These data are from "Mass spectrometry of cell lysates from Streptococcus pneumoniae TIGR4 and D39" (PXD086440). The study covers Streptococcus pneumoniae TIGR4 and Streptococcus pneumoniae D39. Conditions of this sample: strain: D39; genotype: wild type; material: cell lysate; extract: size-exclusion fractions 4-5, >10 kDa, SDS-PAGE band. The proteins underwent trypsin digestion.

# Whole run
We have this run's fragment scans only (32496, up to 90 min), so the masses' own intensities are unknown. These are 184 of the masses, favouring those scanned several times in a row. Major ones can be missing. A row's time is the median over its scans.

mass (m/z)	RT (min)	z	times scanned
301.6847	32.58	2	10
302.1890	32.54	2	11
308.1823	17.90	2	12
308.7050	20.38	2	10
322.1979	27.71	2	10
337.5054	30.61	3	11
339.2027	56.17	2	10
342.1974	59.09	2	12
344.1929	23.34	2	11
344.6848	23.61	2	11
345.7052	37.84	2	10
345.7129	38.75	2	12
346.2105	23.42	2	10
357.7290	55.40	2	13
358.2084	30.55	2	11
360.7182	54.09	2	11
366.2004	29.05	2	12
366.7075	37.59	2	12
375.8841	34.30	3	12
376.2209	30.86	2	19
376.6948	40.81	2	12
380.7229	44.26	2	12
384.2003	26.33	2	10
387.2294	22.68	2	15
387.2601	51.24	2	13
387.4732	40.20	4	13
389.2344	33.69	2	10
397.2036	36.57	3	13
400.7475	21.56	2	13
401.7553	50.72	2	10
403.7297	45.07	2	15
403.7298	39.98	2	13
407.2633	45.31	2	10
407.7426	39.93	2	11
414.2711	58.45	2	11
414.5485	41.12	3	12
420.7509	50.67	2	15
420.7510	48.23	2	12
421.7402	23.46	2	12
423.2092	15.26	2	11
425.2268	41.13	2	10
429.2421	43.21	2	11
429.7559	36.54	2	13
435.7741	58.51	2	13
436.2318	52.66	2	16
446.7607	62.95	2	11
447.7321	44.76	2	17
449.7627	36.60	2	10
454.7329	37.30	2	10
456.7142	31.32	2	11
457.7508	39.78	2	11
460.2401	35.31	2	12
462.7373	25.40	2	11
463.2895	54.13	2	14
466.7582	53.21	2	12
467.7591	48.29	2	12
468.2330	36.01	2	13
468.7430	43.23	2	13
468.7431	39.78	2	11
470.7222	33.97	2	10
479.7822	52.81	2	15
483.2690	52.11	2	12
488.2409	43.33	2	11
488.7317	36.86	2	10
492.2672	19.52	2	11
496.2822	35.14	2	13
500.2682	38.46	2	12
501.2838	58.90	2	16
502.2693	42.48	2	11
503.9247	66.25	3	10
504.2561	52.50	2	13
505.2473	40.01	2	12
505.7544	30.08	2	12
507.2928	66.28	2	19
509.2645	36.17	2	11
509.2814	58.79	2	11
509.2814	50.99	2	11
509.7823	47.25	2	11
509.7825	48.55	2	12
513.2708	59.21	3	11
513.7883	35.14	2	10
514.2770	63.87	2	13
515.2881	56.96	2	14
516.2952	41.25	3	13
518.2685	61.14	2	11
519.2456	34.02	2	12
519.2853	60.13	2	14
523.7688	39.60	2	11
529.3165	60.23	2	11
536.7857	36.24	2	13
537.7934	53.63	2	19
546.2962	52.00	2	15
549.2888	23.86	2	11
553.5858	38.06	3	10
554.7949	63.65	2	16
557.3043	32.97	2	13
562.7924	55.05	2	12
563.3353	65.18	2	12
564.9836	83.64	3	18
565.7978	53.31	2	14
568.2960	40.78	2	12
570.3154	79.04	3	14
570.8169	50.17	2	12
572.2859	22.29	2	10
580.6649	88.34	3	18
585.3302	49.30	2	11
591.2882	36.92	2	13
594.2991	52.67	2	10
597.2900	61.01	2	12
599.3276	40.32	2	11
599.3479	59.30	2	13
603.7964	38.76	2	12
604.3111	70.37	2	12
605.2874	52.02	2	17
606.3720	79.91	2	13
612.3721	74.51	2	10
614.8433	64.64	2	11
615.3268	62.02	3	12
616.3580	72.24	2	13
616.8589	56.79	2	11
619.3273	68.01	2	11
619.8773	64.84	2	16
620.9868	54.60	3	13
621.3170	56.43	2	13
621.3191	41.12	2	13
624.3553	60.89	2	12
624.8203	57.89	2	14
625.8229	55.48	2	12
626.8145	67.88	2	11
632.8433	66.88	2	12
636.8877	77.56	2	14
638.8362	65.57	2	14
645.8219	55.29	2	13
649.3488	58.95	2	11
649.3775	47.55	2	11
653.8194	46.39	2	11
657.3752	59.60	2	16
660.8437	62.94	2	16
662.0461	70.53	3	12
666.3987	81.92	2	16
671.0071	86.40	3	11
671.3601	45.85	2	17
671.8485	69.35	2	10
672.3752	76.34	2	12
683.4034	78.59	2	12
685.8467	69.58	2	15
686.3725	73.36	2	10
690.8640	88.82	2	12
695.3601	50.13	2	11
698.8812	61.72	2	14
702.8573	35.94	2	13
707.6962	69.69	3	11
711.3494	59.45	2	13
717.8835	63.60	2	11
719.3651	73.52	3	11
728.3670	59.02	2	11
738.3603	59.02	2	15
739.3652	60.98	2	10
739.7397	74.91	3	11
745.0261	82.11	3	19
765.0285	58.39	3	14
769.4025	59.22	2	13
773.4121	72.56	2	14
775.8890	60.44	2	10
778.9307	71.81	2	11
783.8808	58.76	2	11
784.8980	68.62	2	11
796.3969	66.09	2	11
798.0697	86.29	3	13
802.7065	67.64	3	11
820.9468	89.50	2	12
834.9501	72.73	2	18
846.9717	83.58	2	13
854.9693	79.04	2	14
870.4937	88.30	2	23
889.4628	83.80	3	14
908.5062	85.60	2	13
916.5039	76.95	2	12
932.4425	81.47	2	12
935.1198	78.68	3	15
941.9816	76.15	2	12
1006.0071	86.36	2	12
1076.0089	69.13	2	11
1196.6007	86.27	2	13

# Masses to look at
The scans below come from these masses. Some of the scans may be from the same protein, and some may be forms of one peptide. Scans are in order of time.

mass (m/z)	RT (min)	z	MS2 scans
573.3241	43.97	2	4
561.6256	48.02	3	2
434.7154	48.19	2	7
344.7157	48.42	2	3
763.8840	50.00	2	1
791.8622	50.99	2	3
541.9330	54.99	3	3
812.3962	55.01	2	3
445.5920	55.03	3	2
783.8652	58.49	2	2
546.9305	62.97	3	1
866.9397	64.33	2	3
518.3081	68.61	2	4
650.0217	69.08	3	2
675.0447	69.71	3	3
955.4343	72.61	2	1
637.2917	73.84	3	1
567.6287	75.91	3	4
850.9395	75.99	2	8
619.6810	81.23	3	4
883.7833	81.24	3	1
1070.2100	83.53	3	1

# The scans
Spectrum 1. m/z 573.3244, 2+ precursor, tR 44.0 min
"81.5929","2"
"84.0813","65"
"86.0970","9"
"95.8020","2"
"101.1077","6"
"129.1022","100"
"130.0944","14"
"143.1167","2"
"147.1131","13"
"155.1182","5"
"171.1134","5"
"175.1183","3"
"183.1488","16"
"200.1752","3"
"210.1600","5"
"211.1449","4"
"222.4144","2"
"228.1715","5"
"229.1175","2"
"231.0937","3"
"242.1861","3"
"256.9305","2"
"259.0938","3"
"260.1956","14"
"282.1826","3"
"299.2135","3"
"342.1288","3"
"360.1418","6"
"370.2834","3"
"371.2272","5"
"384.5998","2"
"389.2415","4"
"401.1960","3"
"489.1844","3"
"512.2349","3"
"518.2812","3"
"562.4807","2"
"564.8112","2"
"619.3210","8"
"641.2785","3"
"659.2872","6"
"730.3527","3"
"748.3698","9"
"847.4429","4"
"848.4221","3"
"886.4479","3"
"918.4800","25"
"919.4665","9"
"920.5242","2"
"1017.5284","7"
Hits:
#1 KVAVETEELK (confidence 99%)
From: Cell division protein DivIVA (divIVA, Q8CWP9)
Matched peaks:
- 84.0813: Imm-K-NH3
- 86.0970: Imm-L/I
- 101.1077: a1
- 129.1022: y1-H2O
- 147.1131: y1
- 200.1752: a2
- 210.1600: b2-H2O
- 211.1449: b2-NH3
- 228.1715: b2
- 242.1861: y2-H2O
- 260.1956: y2
- 282.1826: b3-NH3
- 299.2135: b3
- 342.1288: internal ETE-H2O
- 360.1418: internal ETE
- 371.2272: y3-H2O
- 389.2415: y3
- 489.1844: internal ETEE
- 518.2812: y4
- 564.8112: p-NH3 2+
- 619.3210: y5
- 730.3527: y6-H2O
- 748.3698: y6
- 847.4429: y7
- 886.4479: b8
- 918.4800: y8
- 1017.5284: y9

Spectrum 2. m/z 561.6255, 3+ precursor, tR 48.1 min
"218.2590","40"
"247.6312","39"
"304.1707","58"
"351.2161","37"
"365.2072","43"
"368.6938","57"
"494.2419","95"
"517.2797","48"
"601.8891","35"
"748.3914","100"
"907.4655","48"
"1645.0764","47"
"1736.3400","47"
Hits:
#1 RAHELEAGAPATQGFK (confidence 90%)
From: DNA-directed RNA polymerase subunit omega (rpoZ, Q04J38)
Matched peaks:
- 247.6312: b4 2+
- 304.1707: b5 2+
- 365.2072: b3
- 368.6938: b6 2+
- 494.2419: b4
- 748.3914: y7

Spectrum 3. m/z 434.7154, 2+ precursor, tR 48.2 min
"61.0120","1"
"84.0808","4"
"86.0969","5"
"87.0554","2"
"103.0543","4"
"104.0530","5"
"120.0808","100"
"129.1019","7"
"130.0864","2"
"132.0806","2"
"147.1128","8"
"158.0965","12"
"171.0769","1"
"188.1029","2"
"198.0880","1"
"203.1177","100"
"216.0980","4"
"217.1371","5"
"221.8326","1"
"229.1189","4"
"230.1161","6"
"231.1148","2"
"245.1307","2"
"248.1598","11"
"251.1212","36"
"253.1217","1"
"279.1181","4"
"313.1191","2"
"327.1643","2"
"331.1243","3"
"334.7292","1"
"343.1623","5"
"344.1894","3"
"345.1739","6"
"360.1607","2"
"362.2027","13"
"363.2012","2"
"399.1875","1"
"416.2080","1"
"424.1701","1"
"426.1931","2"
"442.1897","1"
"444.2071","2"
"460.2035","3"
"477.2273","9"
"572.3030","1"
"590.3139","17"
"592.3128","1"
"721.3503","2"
Hits:
#1 FMLDNTK (confidence 99%)
From: Elongation factor Ts (tsf, Q04HW4)
Matched peaks:
- 84.0808: Imm-K-NH3
- 86.0969: Imm-L/I
- 87.0554: Imm-N
- 104.0530: Imm-M
- 120.0808: Imm-F
- 129.1019: y1-H2O
- 130.0864: y1-NH3
- 147.1128: y1
- 188.1029: internal NT-CO
- 198.0880: internal NT-H2O
- 216.0980: internal NT
- 217.1371: internal ML-CO
- 229.1189: internal LD
- 230.1161: y4-H2O 2+
- 245.1307: internal ML
- 248.1598: y2
- 251.1212: a2
- 279.1181: b2
- 331.1243: internal DNT
- 343.1623: internal LDN
- 344.1894: y3-H2O
- 345.1739: y3-NH3
- 360.1607: internal MLD
- 362.2027: y3
- 444.2071: internal LDNT
- 460.2035: y4-NH3
- 477.2273: y4
- 572.3030: y5-H2O
- 590.3139: y5
- 721.3503: y6

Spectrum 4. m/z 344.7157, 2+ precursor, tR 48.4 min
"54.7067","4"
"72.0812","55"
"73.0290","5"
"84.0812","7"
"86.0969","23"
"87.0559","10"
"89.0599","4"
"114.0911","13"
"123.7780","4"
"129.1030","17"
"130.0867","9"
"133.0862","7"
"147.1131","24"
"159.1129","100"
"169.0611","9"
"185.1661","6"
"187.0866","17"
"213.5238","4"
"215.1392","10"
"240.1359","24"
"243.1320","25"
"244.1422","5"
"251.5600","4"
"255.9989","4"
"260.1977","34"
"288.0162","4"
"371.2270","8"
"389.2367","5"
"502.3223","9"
Hits: unknown

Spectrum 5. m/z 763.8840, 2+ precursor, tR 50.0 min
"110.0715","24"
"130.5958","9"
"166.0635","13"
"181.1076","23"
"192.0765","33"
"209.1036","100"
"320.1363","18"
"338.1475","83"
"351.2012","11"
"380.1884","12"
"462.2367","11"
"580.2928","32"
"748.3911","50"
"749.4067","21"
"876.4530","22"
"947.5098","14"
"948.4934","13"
Compared with scan 2, this peptide measures about 156.10 Da lighter. The peaks in common include that scan's y7. Shifted by that mass: scan 2's b3 to 209.1036 (b2 here), b4 to 338.1475 (b3 here).
Hits:
#1 AHELEAGAPATQGFK (confidence 90%)
From: DNA-directed RNA polymerase subunit omega (rpoZ, Q04J38)
Matched peaks:
- 110.0715: Imm-H
- 181.1076: a2
- 209.1036: b2
- 320.1363: b3-H2O
- 338.1475: b3
- 351.2012: y3
- 462.2367: y4-NH3
- 748.3911: y7
- 876.4530: y9
- 947.5098: y10

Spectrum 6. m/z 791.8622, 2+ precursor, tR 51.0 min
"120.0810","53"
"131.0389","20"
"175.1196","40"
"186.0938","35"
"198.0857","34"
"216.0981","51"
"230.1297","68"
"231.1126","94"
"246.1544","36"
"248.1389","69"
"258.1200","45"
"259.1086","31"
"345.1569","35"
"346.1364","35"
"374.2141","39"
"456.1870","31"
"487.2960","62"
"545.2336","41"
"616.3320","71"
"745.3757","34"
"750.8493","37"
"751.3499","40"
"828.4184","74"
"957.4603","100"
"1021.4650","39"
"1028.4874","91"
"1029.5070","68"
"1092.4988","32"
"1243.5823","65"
Hits:
#1 QFSQAEM[+15.9949]EELQAR (confidence 99%)
From: Cell division protein DivIVA (divIVA, Q8CWP9)
Matched peaks:
- 120.0810: Imm-F
- 175.1196: y1
- 198.0857: internal SQ-H2O
- 216.0981: internal SQ
- 246.1544: y2
- 248.1389: a2
- 258.1200: b2-H2O
- 259.1086: b2-NH3
- 345.1569: b3-H2O
- 346.1364: b3-NH3
- 374.2141: y3
- 487.2960: y4
- 545.2336: b5-NH3
- 616.3320: y5
- 745.3757: y6
- 828.4184: y7-CH4SO
- 957.4603: y8-CH4SO
- 1021.4650: y8
- 1092.4988: y9
- 1243.5823: y11-CH4SO

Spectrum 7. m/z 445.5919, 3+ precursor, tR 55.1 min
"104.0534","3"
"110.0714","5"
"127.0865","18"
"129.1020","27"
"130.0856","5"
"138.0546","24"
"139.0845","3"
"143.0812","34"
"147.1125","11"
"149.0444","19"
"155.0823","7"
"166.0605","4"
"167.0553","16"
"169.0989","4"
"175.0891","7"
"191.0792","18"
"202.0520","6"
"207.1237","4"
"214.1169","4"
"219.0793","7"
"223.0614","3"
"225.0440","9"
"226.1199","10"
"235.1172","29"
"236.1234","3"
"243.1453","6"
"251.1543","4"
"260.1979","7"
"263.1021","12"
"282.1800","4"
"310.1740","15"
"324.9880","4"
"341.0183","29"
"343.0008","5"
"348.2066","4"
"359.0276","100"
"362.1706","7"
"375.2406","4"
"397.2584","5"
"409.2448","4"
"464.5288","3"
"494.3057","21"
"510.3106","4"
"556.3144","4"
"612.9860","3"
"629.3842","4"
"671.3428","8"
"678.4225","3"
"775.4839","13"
Hits:
#1 AM[+15.9949]VNKPALPHLK (confidence 90%)
From: Elongation factor Ts (tsf, Q04HW4)
Matched peaks:
- 104.0534: Imm-M
- 110.0714: Imm-H
- 129.1020: y1-H2O
- 130.0856: y1-NH3
- 147.1125: y1
- 155.0823: b2-CH4SO
- 219.0793: b2
- 260.1979: y2
- 397.2584: y3
- 494.3057: y4
- 678.4225: y6
- 775.4839: y7

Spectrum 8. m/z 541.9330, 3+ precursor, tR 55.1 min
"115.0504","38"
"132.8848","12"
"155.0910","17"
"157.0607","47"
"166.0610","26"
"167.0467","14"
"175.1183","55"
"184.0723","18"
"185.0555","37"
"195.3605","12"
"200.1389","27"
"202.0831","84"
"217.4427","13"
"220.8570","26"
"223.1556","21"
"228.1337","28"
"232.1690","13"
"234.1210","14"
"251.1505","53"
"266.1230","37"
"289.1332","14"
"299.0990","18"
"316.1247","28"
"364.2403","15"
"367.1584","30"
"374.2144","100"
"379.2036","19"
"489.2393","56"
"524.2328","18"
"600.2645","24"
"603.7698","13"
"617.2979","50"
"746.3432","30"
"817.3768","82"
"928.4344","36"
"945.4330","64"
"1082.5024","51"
Hits:
#1 SNNIIHQAEQDAQR (confidence 99%)
From: Cell division protein DivIVA (divIVA, Q8CWP9)
Matched peaks:
- 175.1183: y1
- 184.0723: b2-H2O
- 185.0555: b2-NH3
- 200.1389: internal NI-CO
- 202.0831: b2
- 223.1556: internal IH-CO
- 228.1337: internal NI
- 251.1505: internal IH
- 266.1230: internal HQ
- 299.0990: b3-NH3
- 316.1247: b3
- 374.2144: y3
- 489.2393: y4
- 600.2645: y5-NH3
- 617.2979: y5
- 746.3432: y6
- 817.3768: y7
- 945.4330: y8
- 1082.5024: y9

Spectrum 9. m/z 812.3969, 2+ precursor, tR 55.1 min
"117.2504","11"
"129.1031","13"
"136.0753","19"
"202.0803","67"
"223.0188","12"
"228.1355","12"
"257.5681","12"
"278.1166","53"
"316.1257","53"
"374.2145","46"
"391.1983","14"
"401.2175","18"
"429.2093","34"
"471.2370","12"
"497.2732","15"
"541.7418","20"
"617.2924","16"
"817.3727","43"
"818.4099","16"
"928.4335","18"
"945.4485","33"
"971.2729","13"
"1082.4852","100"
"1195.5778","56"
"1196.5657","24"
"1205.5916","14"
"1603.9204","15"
Same neutral mass as scan 8, in a different charge state and at about the same time. Recurring here: scan 8's b2, b3, y3, y5, y7, y8 and y9.
Hits:
#1 SNNIIHQAEQDAQR (confidence 99%)
From: Cell division protein DivIVA (divIVA, Q8CWP9)
Matched peaks:
- 202.0803: b2
- 316.1257: b3
- 374.2145: y3
- 429.2093: b4
- 471.2370: y4-H2O
- 541.7418: y9 2+
- 617.2924: y5
- 817.3727: y7
- 945.4485: y8
- 1082.4852: y9
- 1195.5778: y10

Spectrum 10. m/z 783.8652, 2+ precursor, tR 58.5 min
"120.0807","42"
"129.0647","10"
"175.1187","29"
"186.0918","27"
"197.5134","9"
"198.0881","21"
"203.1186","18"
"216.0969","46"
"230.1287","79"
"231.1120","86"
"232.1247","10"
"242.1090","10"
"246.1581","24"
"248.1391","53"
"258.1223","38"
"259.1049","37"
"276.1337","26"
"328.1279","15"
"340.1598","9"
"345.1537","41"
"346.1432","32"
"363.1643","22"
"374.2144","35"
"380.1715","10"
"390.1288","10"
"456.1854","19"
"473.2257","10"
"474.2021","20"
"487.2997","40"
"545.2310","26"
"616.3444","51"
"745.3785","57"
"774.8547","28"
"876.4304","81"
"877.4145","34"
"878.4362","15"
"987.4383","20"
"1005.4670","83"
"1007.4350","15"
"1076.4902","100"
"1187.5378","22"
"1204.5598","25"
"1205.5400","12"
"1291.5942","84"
Against scan 6, the neutral mass is about 15.99 Da lighter. Recurring here: that scan's y1, y2, y3, y4, y5 and y6. Shifted by that mass: scan 6's y8 to 1005.4670, y9 to 1076.4902.
Hits:
#1 QFSQAEMEELQAR (confidence 99%)
From: Cell division protein DivIVA (divIVA, Q8CWP9)
Matched peaks:
- 120.0807: Imm-F
- 175.1187: y1
- 198.0881: internal SQ-H2O
- 216.0969: internal SQ
- 246.1581: y2
- 248.1391: a2
- 258.1223: b2-H2O
- 259.1049: b2-NH3
- 276.1337: b2
- 345.1537: b3-H2O
- 346.1432: b3-NH3
- 363.1643: b3
- 374.2144: y3
- 474.2021: b4-NH3
- 487.2997: y4
- 545.2310: b5-NH3
- 616.3444: y5
- 745.3785: y6
- 774.8547: p-H2O 2+
- 876.4304: y7
- 987.4383: y8-H2O
- 1005.4670: y8
- 1076.4902: y9
- 1187.5378: y10-NH3
- 1204.5598: y10
- 1291.5942: y11

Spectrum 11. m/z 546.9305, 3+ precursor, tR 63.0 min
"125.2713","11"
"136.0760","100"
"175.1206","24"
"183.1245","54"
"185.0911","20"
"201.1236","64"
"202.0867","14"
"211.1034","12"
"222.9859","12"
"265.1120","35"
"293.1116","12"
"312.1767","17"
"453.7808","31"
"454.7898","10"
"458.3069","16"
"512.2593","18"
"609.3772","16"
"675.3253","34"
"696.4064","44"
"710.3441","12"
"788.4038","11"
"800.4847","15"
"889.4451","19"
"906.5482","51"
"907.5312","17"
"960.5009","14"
Hits:
#1 YEGTDLATLYAEHR (confidence 99%)
From: Mannose-6-phosphate isomerase (manA, A0A0H2ZPC2)
Matched peaks:
- 136.0760: Imm-Y
- 175.1206: y1
- 293.1116: b2
- 312.1767: y2
- 512.2593: y4
- 675.3253: y5
- 788.4038: y6
- 889.4451: y7
- 960.5009: y8

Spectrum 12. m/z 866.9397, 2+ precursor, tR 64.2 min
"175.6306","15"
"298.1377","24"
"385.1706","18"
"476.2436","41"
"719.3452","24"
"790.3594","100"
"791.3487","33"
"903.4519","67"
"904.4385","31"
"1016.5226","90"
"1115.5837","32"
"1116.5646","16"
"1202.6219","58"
Hits:
#1 DSLSQSVLIAQDTAER (confidence 90%)
From: Cell division protein DivIVA (divIVA, Q8CWP9)
Matched peaks:
- 298.1377: b3-H2O
- 385.1706: b4-H2O
- 476.2436: y4
- 719.3452: y6
- 790.3594: y7
- 903.4519: y8
- 1016.5226: y9
- 1115.5837: y10
- 1202.6219: y11

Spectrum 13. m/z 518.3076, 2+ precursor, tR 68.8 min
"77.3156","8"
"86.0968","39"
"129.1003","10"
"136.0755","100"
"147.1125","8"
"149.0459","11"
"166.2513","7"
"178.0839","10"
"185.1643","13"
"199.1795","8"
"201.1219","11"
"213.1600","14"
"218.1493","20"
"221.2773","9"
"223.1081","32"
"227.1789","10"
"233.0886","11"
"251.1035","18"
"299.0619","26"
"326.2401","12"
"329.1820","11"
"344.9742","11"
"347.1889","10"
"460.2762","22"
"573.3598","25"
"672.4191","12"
Hits:
#1 YSLVILEAK (confidence 99%)
From: DNA-directed RNA polymerase subunit omega (rpoZ, Q04J38)
Matched peaks:
- 86.0968: Imm-L/I
- 129.1003: y1-H2O
- 136.0755: Imm-Y
- 147.1125: y1
- 185.1643: internal LV-CO
- 201.1219: y2-NH3
- 213.1600: internal LV
- 218.1493: y2
- 223.1081: a2
- 233.0886: b2-H2O
- 251.1035: b2
- 329.1820: y3-H2O
- 347.1889: y3
- 460.2762: y4
- 573.3598: y5

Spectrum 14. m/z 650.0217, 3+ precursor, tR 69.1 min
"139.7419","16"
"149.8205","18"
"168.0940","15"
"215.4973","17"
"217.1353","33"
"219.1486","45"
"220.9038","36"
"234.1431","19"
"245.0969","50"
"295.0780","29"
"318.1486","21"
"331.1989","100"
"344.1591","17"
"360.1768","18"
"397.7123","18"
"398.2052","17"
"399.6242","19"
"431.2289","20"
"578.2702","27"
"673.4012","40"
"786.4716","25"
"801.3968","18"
Hits:
#1 M[+15.9949]M[+15.9949]LKPSIDTLLDKVPSK (confidence 90%)
From: DNA-directed RNA polymerase subunit omega (rpoZ, Q04J38)
Matched peaks:
- 234.1431: y2
- 295.0780: b2
- 331.1989: y3
- 673.4012: y6
- 786.4716: y7

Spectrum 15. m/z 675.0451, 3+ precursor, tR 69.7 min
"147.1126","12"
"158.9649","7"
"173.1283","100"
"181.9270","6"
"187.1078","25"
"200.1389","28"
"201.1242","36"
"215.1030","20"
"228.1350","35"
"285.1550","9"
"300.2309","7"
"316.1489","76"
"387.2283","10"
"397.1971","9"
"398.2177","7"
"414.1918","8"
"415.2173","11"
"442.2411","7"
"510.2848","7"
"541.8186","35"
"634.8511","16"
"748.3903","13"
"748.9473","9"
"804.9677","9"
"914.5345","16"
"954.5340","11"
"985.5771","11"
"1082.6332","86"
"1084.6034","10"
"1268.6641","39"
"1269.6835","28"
Hits:
#1 SIDVLNIGEPANSRPVTIK (confidence 90%)
From: Mannose-6-phosphate isomerase (manA, A0A0H2ZPC2)
Matched peaks:
- 147.1126: y1
- 173.1283: a2
- 187.1078: internal DV-CO
- 200.1389: internal LN-CO
- 201.1242: b2
- 215.1030: internal DV
- 228.1350: internal LN
- 285.1550: internal NIG
- 316.1489: b3
- 415.2173: b4
- 510.2848: b5-H2O
- 541.8186: y10 2+
- 634.8511: y12 2+
- 804.9677: y15 2+
- 914.5345: y8
- 985.5771: y9
- 1082.6332: y10

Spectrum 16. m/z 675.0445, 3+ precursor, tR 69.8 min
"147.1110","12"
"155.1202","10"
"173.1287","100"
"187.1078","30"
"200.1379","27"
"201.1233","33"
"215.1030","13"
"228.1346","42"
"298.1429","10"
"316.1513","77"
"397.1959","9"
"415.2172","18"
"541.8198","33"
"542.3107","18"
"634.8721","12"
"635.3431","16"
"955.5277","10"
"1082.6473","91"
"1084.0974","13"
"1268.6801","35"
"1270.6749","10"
Same precursor as scan 15 and at about the same time. The peaks in common include scan 15's b2, b3, b4, y1, y10 and y10 2+.
Hits:
#1 SIDVLNIGEPANSRPVTIK (confidence 90%)
From: Mannose-6-phosphate isomerase (manA, A0A0H2ZPC2)
Matched peaks:
- 147.1110: y1
- 173.1287: a2
- 187.1078: internal DV-CO
- 200.1379: internal LN-CO
- 201.1233: b2
- 215.1030: internal DV
- 228.1346: internal LN
- 298.1429: b3-H2O
- 316.1513: b3
- 415.2172: b4
- 541.8198: y10 2+
- 1082.6473: y10
- 1268.6801: y12

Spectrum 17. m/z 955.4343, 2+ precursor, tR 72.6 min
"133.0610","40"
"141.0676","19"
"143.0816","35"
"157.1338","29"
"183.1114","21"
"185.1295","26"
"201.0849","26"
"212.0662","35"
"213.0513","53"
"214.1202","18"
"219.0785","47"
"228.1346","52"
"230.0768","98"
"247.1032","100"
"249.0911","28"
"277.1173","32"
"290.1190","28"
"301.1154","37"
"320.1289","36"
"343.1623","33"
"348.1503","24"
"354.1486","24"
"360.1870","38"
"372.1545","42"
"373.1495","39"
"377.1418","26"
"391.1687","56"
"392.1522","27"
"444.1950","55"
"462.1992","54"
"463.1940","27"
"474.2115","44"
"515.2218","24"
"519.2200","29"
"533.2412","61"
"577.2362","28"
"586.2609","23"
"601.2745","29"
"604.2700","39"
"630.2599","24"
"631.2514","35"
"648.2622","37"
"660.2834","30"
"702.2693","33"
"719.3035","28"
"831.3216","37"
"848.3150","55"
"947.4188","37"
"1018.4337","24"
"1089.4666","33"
Hits:
#1 AANDFEAEVAATM[+15.9949]AAALNN (confidence 99%)
From: Elongation factor Ts (tsf, Q04HW4)
Matched peaks:
- 133.0610: y1
- 143.0816: b2
- 214.1202: internal AAA
- 230.0768: y2-NH3
- 247.1032: y2
- 290.1190: internal M[+15.9949]AA
- 301.1154: internal AND
- 320.1289: internal ATM[+15.9949]
- 343.1623: y3-NH3
- 360.1870: y3
- 372.1545: b4
- 519.2200: b5
- 630.2599: b6-H2O
- 648.2622: b6
- 702.2693: b7-NH3
- 719.3035: b7
- 831.3216: b8-NH3
- 947.4188: b9
- 1018.4337: b10

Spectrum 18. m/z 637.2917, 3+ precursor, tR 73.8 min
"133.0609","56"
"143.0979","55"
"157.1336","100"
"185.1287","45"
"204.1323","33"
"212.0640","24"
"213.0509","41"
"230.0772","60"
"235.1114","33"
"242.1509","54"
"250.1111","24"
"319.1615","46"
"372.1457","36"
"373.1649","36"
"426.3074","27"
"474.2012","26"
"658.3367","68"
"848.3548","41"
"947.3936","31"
Hits:
#1 AANDFEAEVAATM[+15.9949]AAALNN (confidence 60%)
From: Elongation factor Ts (tsf, Q04HW4), if the peptide is right
Matched peaks:
- 133.0609: y1
- 230.0772: y2-NH3
- 242.1509: internal VAA
- 372.1457: b4
- 848.3548: b8
- 947.3936: b9

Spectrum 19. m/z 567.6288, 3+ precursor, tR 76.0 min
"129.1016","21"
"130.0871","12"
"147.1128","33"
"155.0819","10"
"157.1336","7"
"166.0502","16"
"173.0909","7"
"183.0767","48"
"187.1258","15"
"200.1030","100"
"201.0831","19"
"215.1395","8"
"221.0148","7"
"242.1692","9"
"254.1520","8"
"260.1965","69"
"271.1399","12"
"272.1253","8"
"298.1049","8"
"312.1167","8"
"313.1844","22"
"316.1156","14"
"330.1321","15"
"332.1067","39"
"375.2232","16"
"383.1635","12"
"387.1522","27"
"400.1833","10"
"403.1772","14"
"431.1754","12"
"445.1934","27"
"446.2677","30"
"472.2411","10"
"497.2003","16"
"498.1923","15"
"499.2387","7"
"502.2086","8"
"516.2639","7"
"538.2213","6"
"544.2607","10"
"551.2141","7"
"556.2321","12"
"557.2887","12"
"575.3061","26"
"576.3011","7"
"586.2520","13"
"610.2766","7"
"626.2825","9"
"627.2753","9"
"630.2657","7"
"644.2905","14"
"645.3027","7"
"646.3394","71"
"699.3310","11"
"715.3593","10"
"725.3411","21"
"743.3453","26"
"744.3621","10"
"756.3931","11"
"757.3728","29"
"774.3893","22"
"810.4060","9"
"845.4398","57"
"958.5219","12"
Hits:
#1 AQLTDDVIAQAEADIK (confidence 99%)
From: Elongation factor Ts (tsf, Q04HW4)
Matched peaks:
- 129.1016: y1-H2O
- 130.0871: y1-NH3
- 147.1128: y1
- 183.0767: b2-NH3
- 200.1030: b2
- 215.1395: internal LT
- 260.1965: y2
- 271.1399: internal AQA
- 272.1253: internal AEA
- 298.1049: internal EAD-H2O
- 313.1844: b3
- 316.1156: internal EAD
- 330.1321: internal DDV
- 332.1067: internal TDD
- 375.2232: y3
- 387.1522: internal AEAD
- 400.1833: internal AQAE
- 431.1754: internal TDDV
- 445.1934: internal LTDD
- 446.2677: y4
- 557.2887: y5-H2O
- 575.3061: y5
- 626.2825: b6-H2O
- 644.2905: b6
- 646.3394: y6
- 715.3593: a7
- 725.3411: b7-H2O
- 743.3453: b7
- 756.3931: y7-H2O
- 757.3728: y7-NH3
- 774.3893: y7
- 845.4398: y8
- 958.5219: y9

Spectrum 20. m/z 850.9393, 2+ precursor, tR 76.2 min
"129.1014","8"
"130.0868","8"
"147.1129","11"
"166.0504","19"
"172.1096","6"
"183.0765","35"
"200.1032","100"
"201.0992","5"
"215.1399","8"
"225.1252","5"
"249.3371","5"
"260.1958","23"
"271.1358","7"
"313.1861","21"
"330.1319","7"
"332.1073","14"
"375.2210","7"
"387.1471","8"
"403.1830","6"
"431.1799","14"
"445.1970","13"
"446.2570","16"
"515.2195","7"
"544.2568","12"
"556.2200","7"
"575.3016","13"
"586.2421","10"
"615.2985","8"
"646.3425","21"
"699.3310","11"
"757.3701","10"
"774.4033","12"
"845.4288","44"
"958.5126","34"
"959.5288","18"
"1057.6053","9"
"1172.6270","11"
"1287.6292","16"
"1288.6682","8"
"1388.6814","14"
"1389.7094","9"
The same neutral mass as scan 19, at another charge and at about the same time. Shared peaks include that scan's y2, y3, y4, y5, y6, y7, y8 and y9.
Hits:
#1 AQLTDDVIAQAEADIK (confidence 99%)
From: Elongation factor Ts (tsf, Q04HW4)
Matched peaks:
- 129.1014: y1-H2O
- 130.0868: y1-NH3
- 147.1129: y1
- 172.1096: a2
- 183.0765: b2-NH3
- 200.1032: b2
- 215.1399: internal LT
- 260.1958: y2
- 313.1861: b3
- 332.1073: internal TDD
- 375.2210: y3
- 387.1471: internal AEAD
- 446.2570: y4
- 575.3016: y5
- 646.3425: y6
- 757.3701: y7-NH3
- 774.4033: y7
- 845.4288: y8
- 958.5126: y9
- 1057.6053: y10
- 1172.6270: y11
- 1287.6292: y12
- 1388.6814: y13

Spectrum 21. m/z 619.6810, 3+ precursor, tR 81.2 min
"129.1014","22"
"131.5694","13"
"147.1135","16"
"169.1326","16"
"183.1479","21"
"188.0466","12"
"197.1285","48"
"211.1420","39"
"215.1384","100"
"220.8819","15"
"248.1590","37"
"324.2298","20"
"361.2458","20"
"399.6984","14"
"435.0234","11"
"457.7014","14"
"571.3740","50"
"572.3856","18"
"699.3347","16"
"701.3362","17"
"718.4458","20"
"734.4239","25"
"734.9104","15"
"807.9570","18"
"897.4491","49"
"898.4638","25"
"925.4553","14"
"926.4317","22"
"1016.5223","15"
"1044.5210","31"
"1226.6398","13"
Hits:
#1 ELFGNRPEPVFPLLTK (confidence 90%)
From: Mannose-6-phosphate isomerase (manA, A0A0H2ZPC2)
Matched peaks:
- 129.1014: y1-H2O
- 147.1135: y1
- 169.1326: internal PV-CO
- 197.1285: internal PV
- 215.1384: a2
- 248.1590: y2
- 324.2298: internal PLL
- 361.2458: y3
- 571.3740: y5
- 718.4458: y6
- 734.4239: y13 2+
- 807.9570: y14 2+
- 925.4553: b8-H2O
- 926.4317: b8-NH3

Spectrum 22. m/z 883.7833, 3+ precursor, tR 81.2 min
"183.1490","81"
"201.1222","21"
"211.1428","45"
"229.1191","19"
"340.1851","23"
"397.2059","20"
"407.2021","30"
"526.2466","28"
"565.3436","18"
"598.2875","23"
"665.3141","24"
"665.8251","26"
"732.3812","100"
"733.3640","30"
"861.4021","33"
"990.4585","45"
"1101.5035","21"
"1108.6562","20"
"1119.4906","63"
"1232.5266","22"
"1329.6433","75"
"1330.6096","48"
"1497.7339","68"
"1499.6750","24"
Hits:
#1 EVVSEVLGEPIPAPIEEEPIDMTR (confidence 90%)
From: Cell division protein DivIVA (divIVA, Q8CWP9)
Matched peaks:
- 183.1490: internal PI-CO
- 201.1222: a2
- 211.1428: internal PI
- 229.1191: b2
- 340.1851: internal EPI
- 397.2059: b4-H2O
- 407.2021: y3
- 526.2466: b5-H2O
- 665.3141: y11 2+
- 732.3812: y6
- 861.4021: y7
- 990.4585: y8
- 1101.5035: y9-H2O
- 1119.4906: y9
- 1329.6433: y11
- 1497.7339: y13

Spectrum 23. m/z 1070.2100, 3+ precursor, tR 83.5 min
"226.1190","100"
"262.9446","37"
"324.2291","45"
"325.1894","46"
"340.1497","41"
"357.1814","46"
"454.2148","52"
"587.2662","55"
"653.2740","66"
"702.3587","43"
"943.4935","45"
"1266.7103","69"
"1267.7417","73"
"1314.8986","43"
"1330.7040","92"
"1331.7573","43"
Hits:
#1 QEVETPTPVVSPQVEEEPLLIQLAQC[+57.0215]M[+15.9949]K (confidence 60%)
From: Cell division protein DivIVA (divIVA, Q8CWP9), if the peptide is right
Matched peaks:
- 324.2291: internal PLL
- 325.1894: internal PQV
- 340.1497: b3-NH3
- 357.1814: b3
- 587.2662: b5
- 653.2740: y5
- 702.3587: y6-CH4SO
- 1330.7040: y11

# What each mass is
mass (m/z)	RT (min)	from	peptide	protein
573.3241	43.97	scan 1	KVAVETEELK	divIVA
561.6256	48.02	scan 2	RAHELEAGAPATQGFK	rpoZ
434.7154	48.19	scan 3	FMLDNTK	tsf
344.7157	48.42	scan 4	unknown	-
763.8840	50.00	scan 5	AHELEAGAPATQGFK	rpoZ
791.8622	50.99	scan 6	QFSQAEM[+15.9949]EELQAR	divIVA
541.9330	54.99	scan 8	SNNIIHQAEQDAQR	divIVA
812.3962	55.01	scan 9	SNNIIHQAEQDAQR	divIVA
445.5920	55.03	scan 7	AM[+15.9949]VNKPALPHLK	tsf
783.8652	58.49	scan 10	QFSQAEMEELQAR	divIVA
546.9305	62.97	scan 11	YEGTDLATLYAEHR	manA
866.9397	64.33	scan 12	DSLSQSVLIAQDTAER	divIVA
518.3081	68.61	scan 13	YSLVILEAK	rpoZ
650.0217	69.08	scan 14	M[+15.9949]M[+15.9949]LKPSIDTLLDKVPSK	rpoZ
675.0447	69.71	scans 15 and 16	SIDVLNIGEPANSRPVTIK	manA
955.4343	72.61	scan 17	AANDFEAEVAATM[+15.9949]AAALNN	tsf
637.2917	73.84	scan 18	AANDFEAEVAATM[+15.9949]AAALNN (uncertain)	tsf, if the peptide is right
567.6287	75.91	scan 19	AQLTDDVIAQAEADIK	tsf
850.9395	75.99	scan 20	AQLTDDVIAQAEADIK	tsf
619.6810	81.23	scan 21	ELFGNRPEPVFPLLTK	manA
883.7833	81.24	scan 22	EVVSEVLGEPIPAPIEEEPIDMTR	divIVA
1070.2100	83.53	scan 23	QEVETPTPVVSPQVEEEPLLIQLAQC[+57.0215]M[+15.9949]K (uncertain)	divIVA, if the peptide is right

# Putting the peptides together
- Scans 1, 6, 8, 9, 10, 12 and 22: 5 peptides of Cell division protein DivIVA (divIVA, Q8CWP9). These scans cover residues 65-80, 89-102, 124-133 and 179-215 of its 262 residues. Scan 23 may belong here too.
- Scans 2, 5, 13 and 14: 4 peptides of DNA-directed RNA polymerase subunit omega (rpoZ, Q04J38). These scans cover residues 1-42 of its 104 residues.
- Scans 3, 7, 17, 19 and 20: 4 peptides of Elongation factor Ts (tsf, Q04HW4). These scans cover residues 221-232, 237-252, 276-282 and 328-346 of its 346 residues. Scan 18 may belong here too.
- Scans 11, 15, 16 and 21: 3 peptides of Mannose-6-phosphate isomerase (manA, A0A0H2ZPC2). These scans cover residues 55-84 and 212-230 of its 314 residues.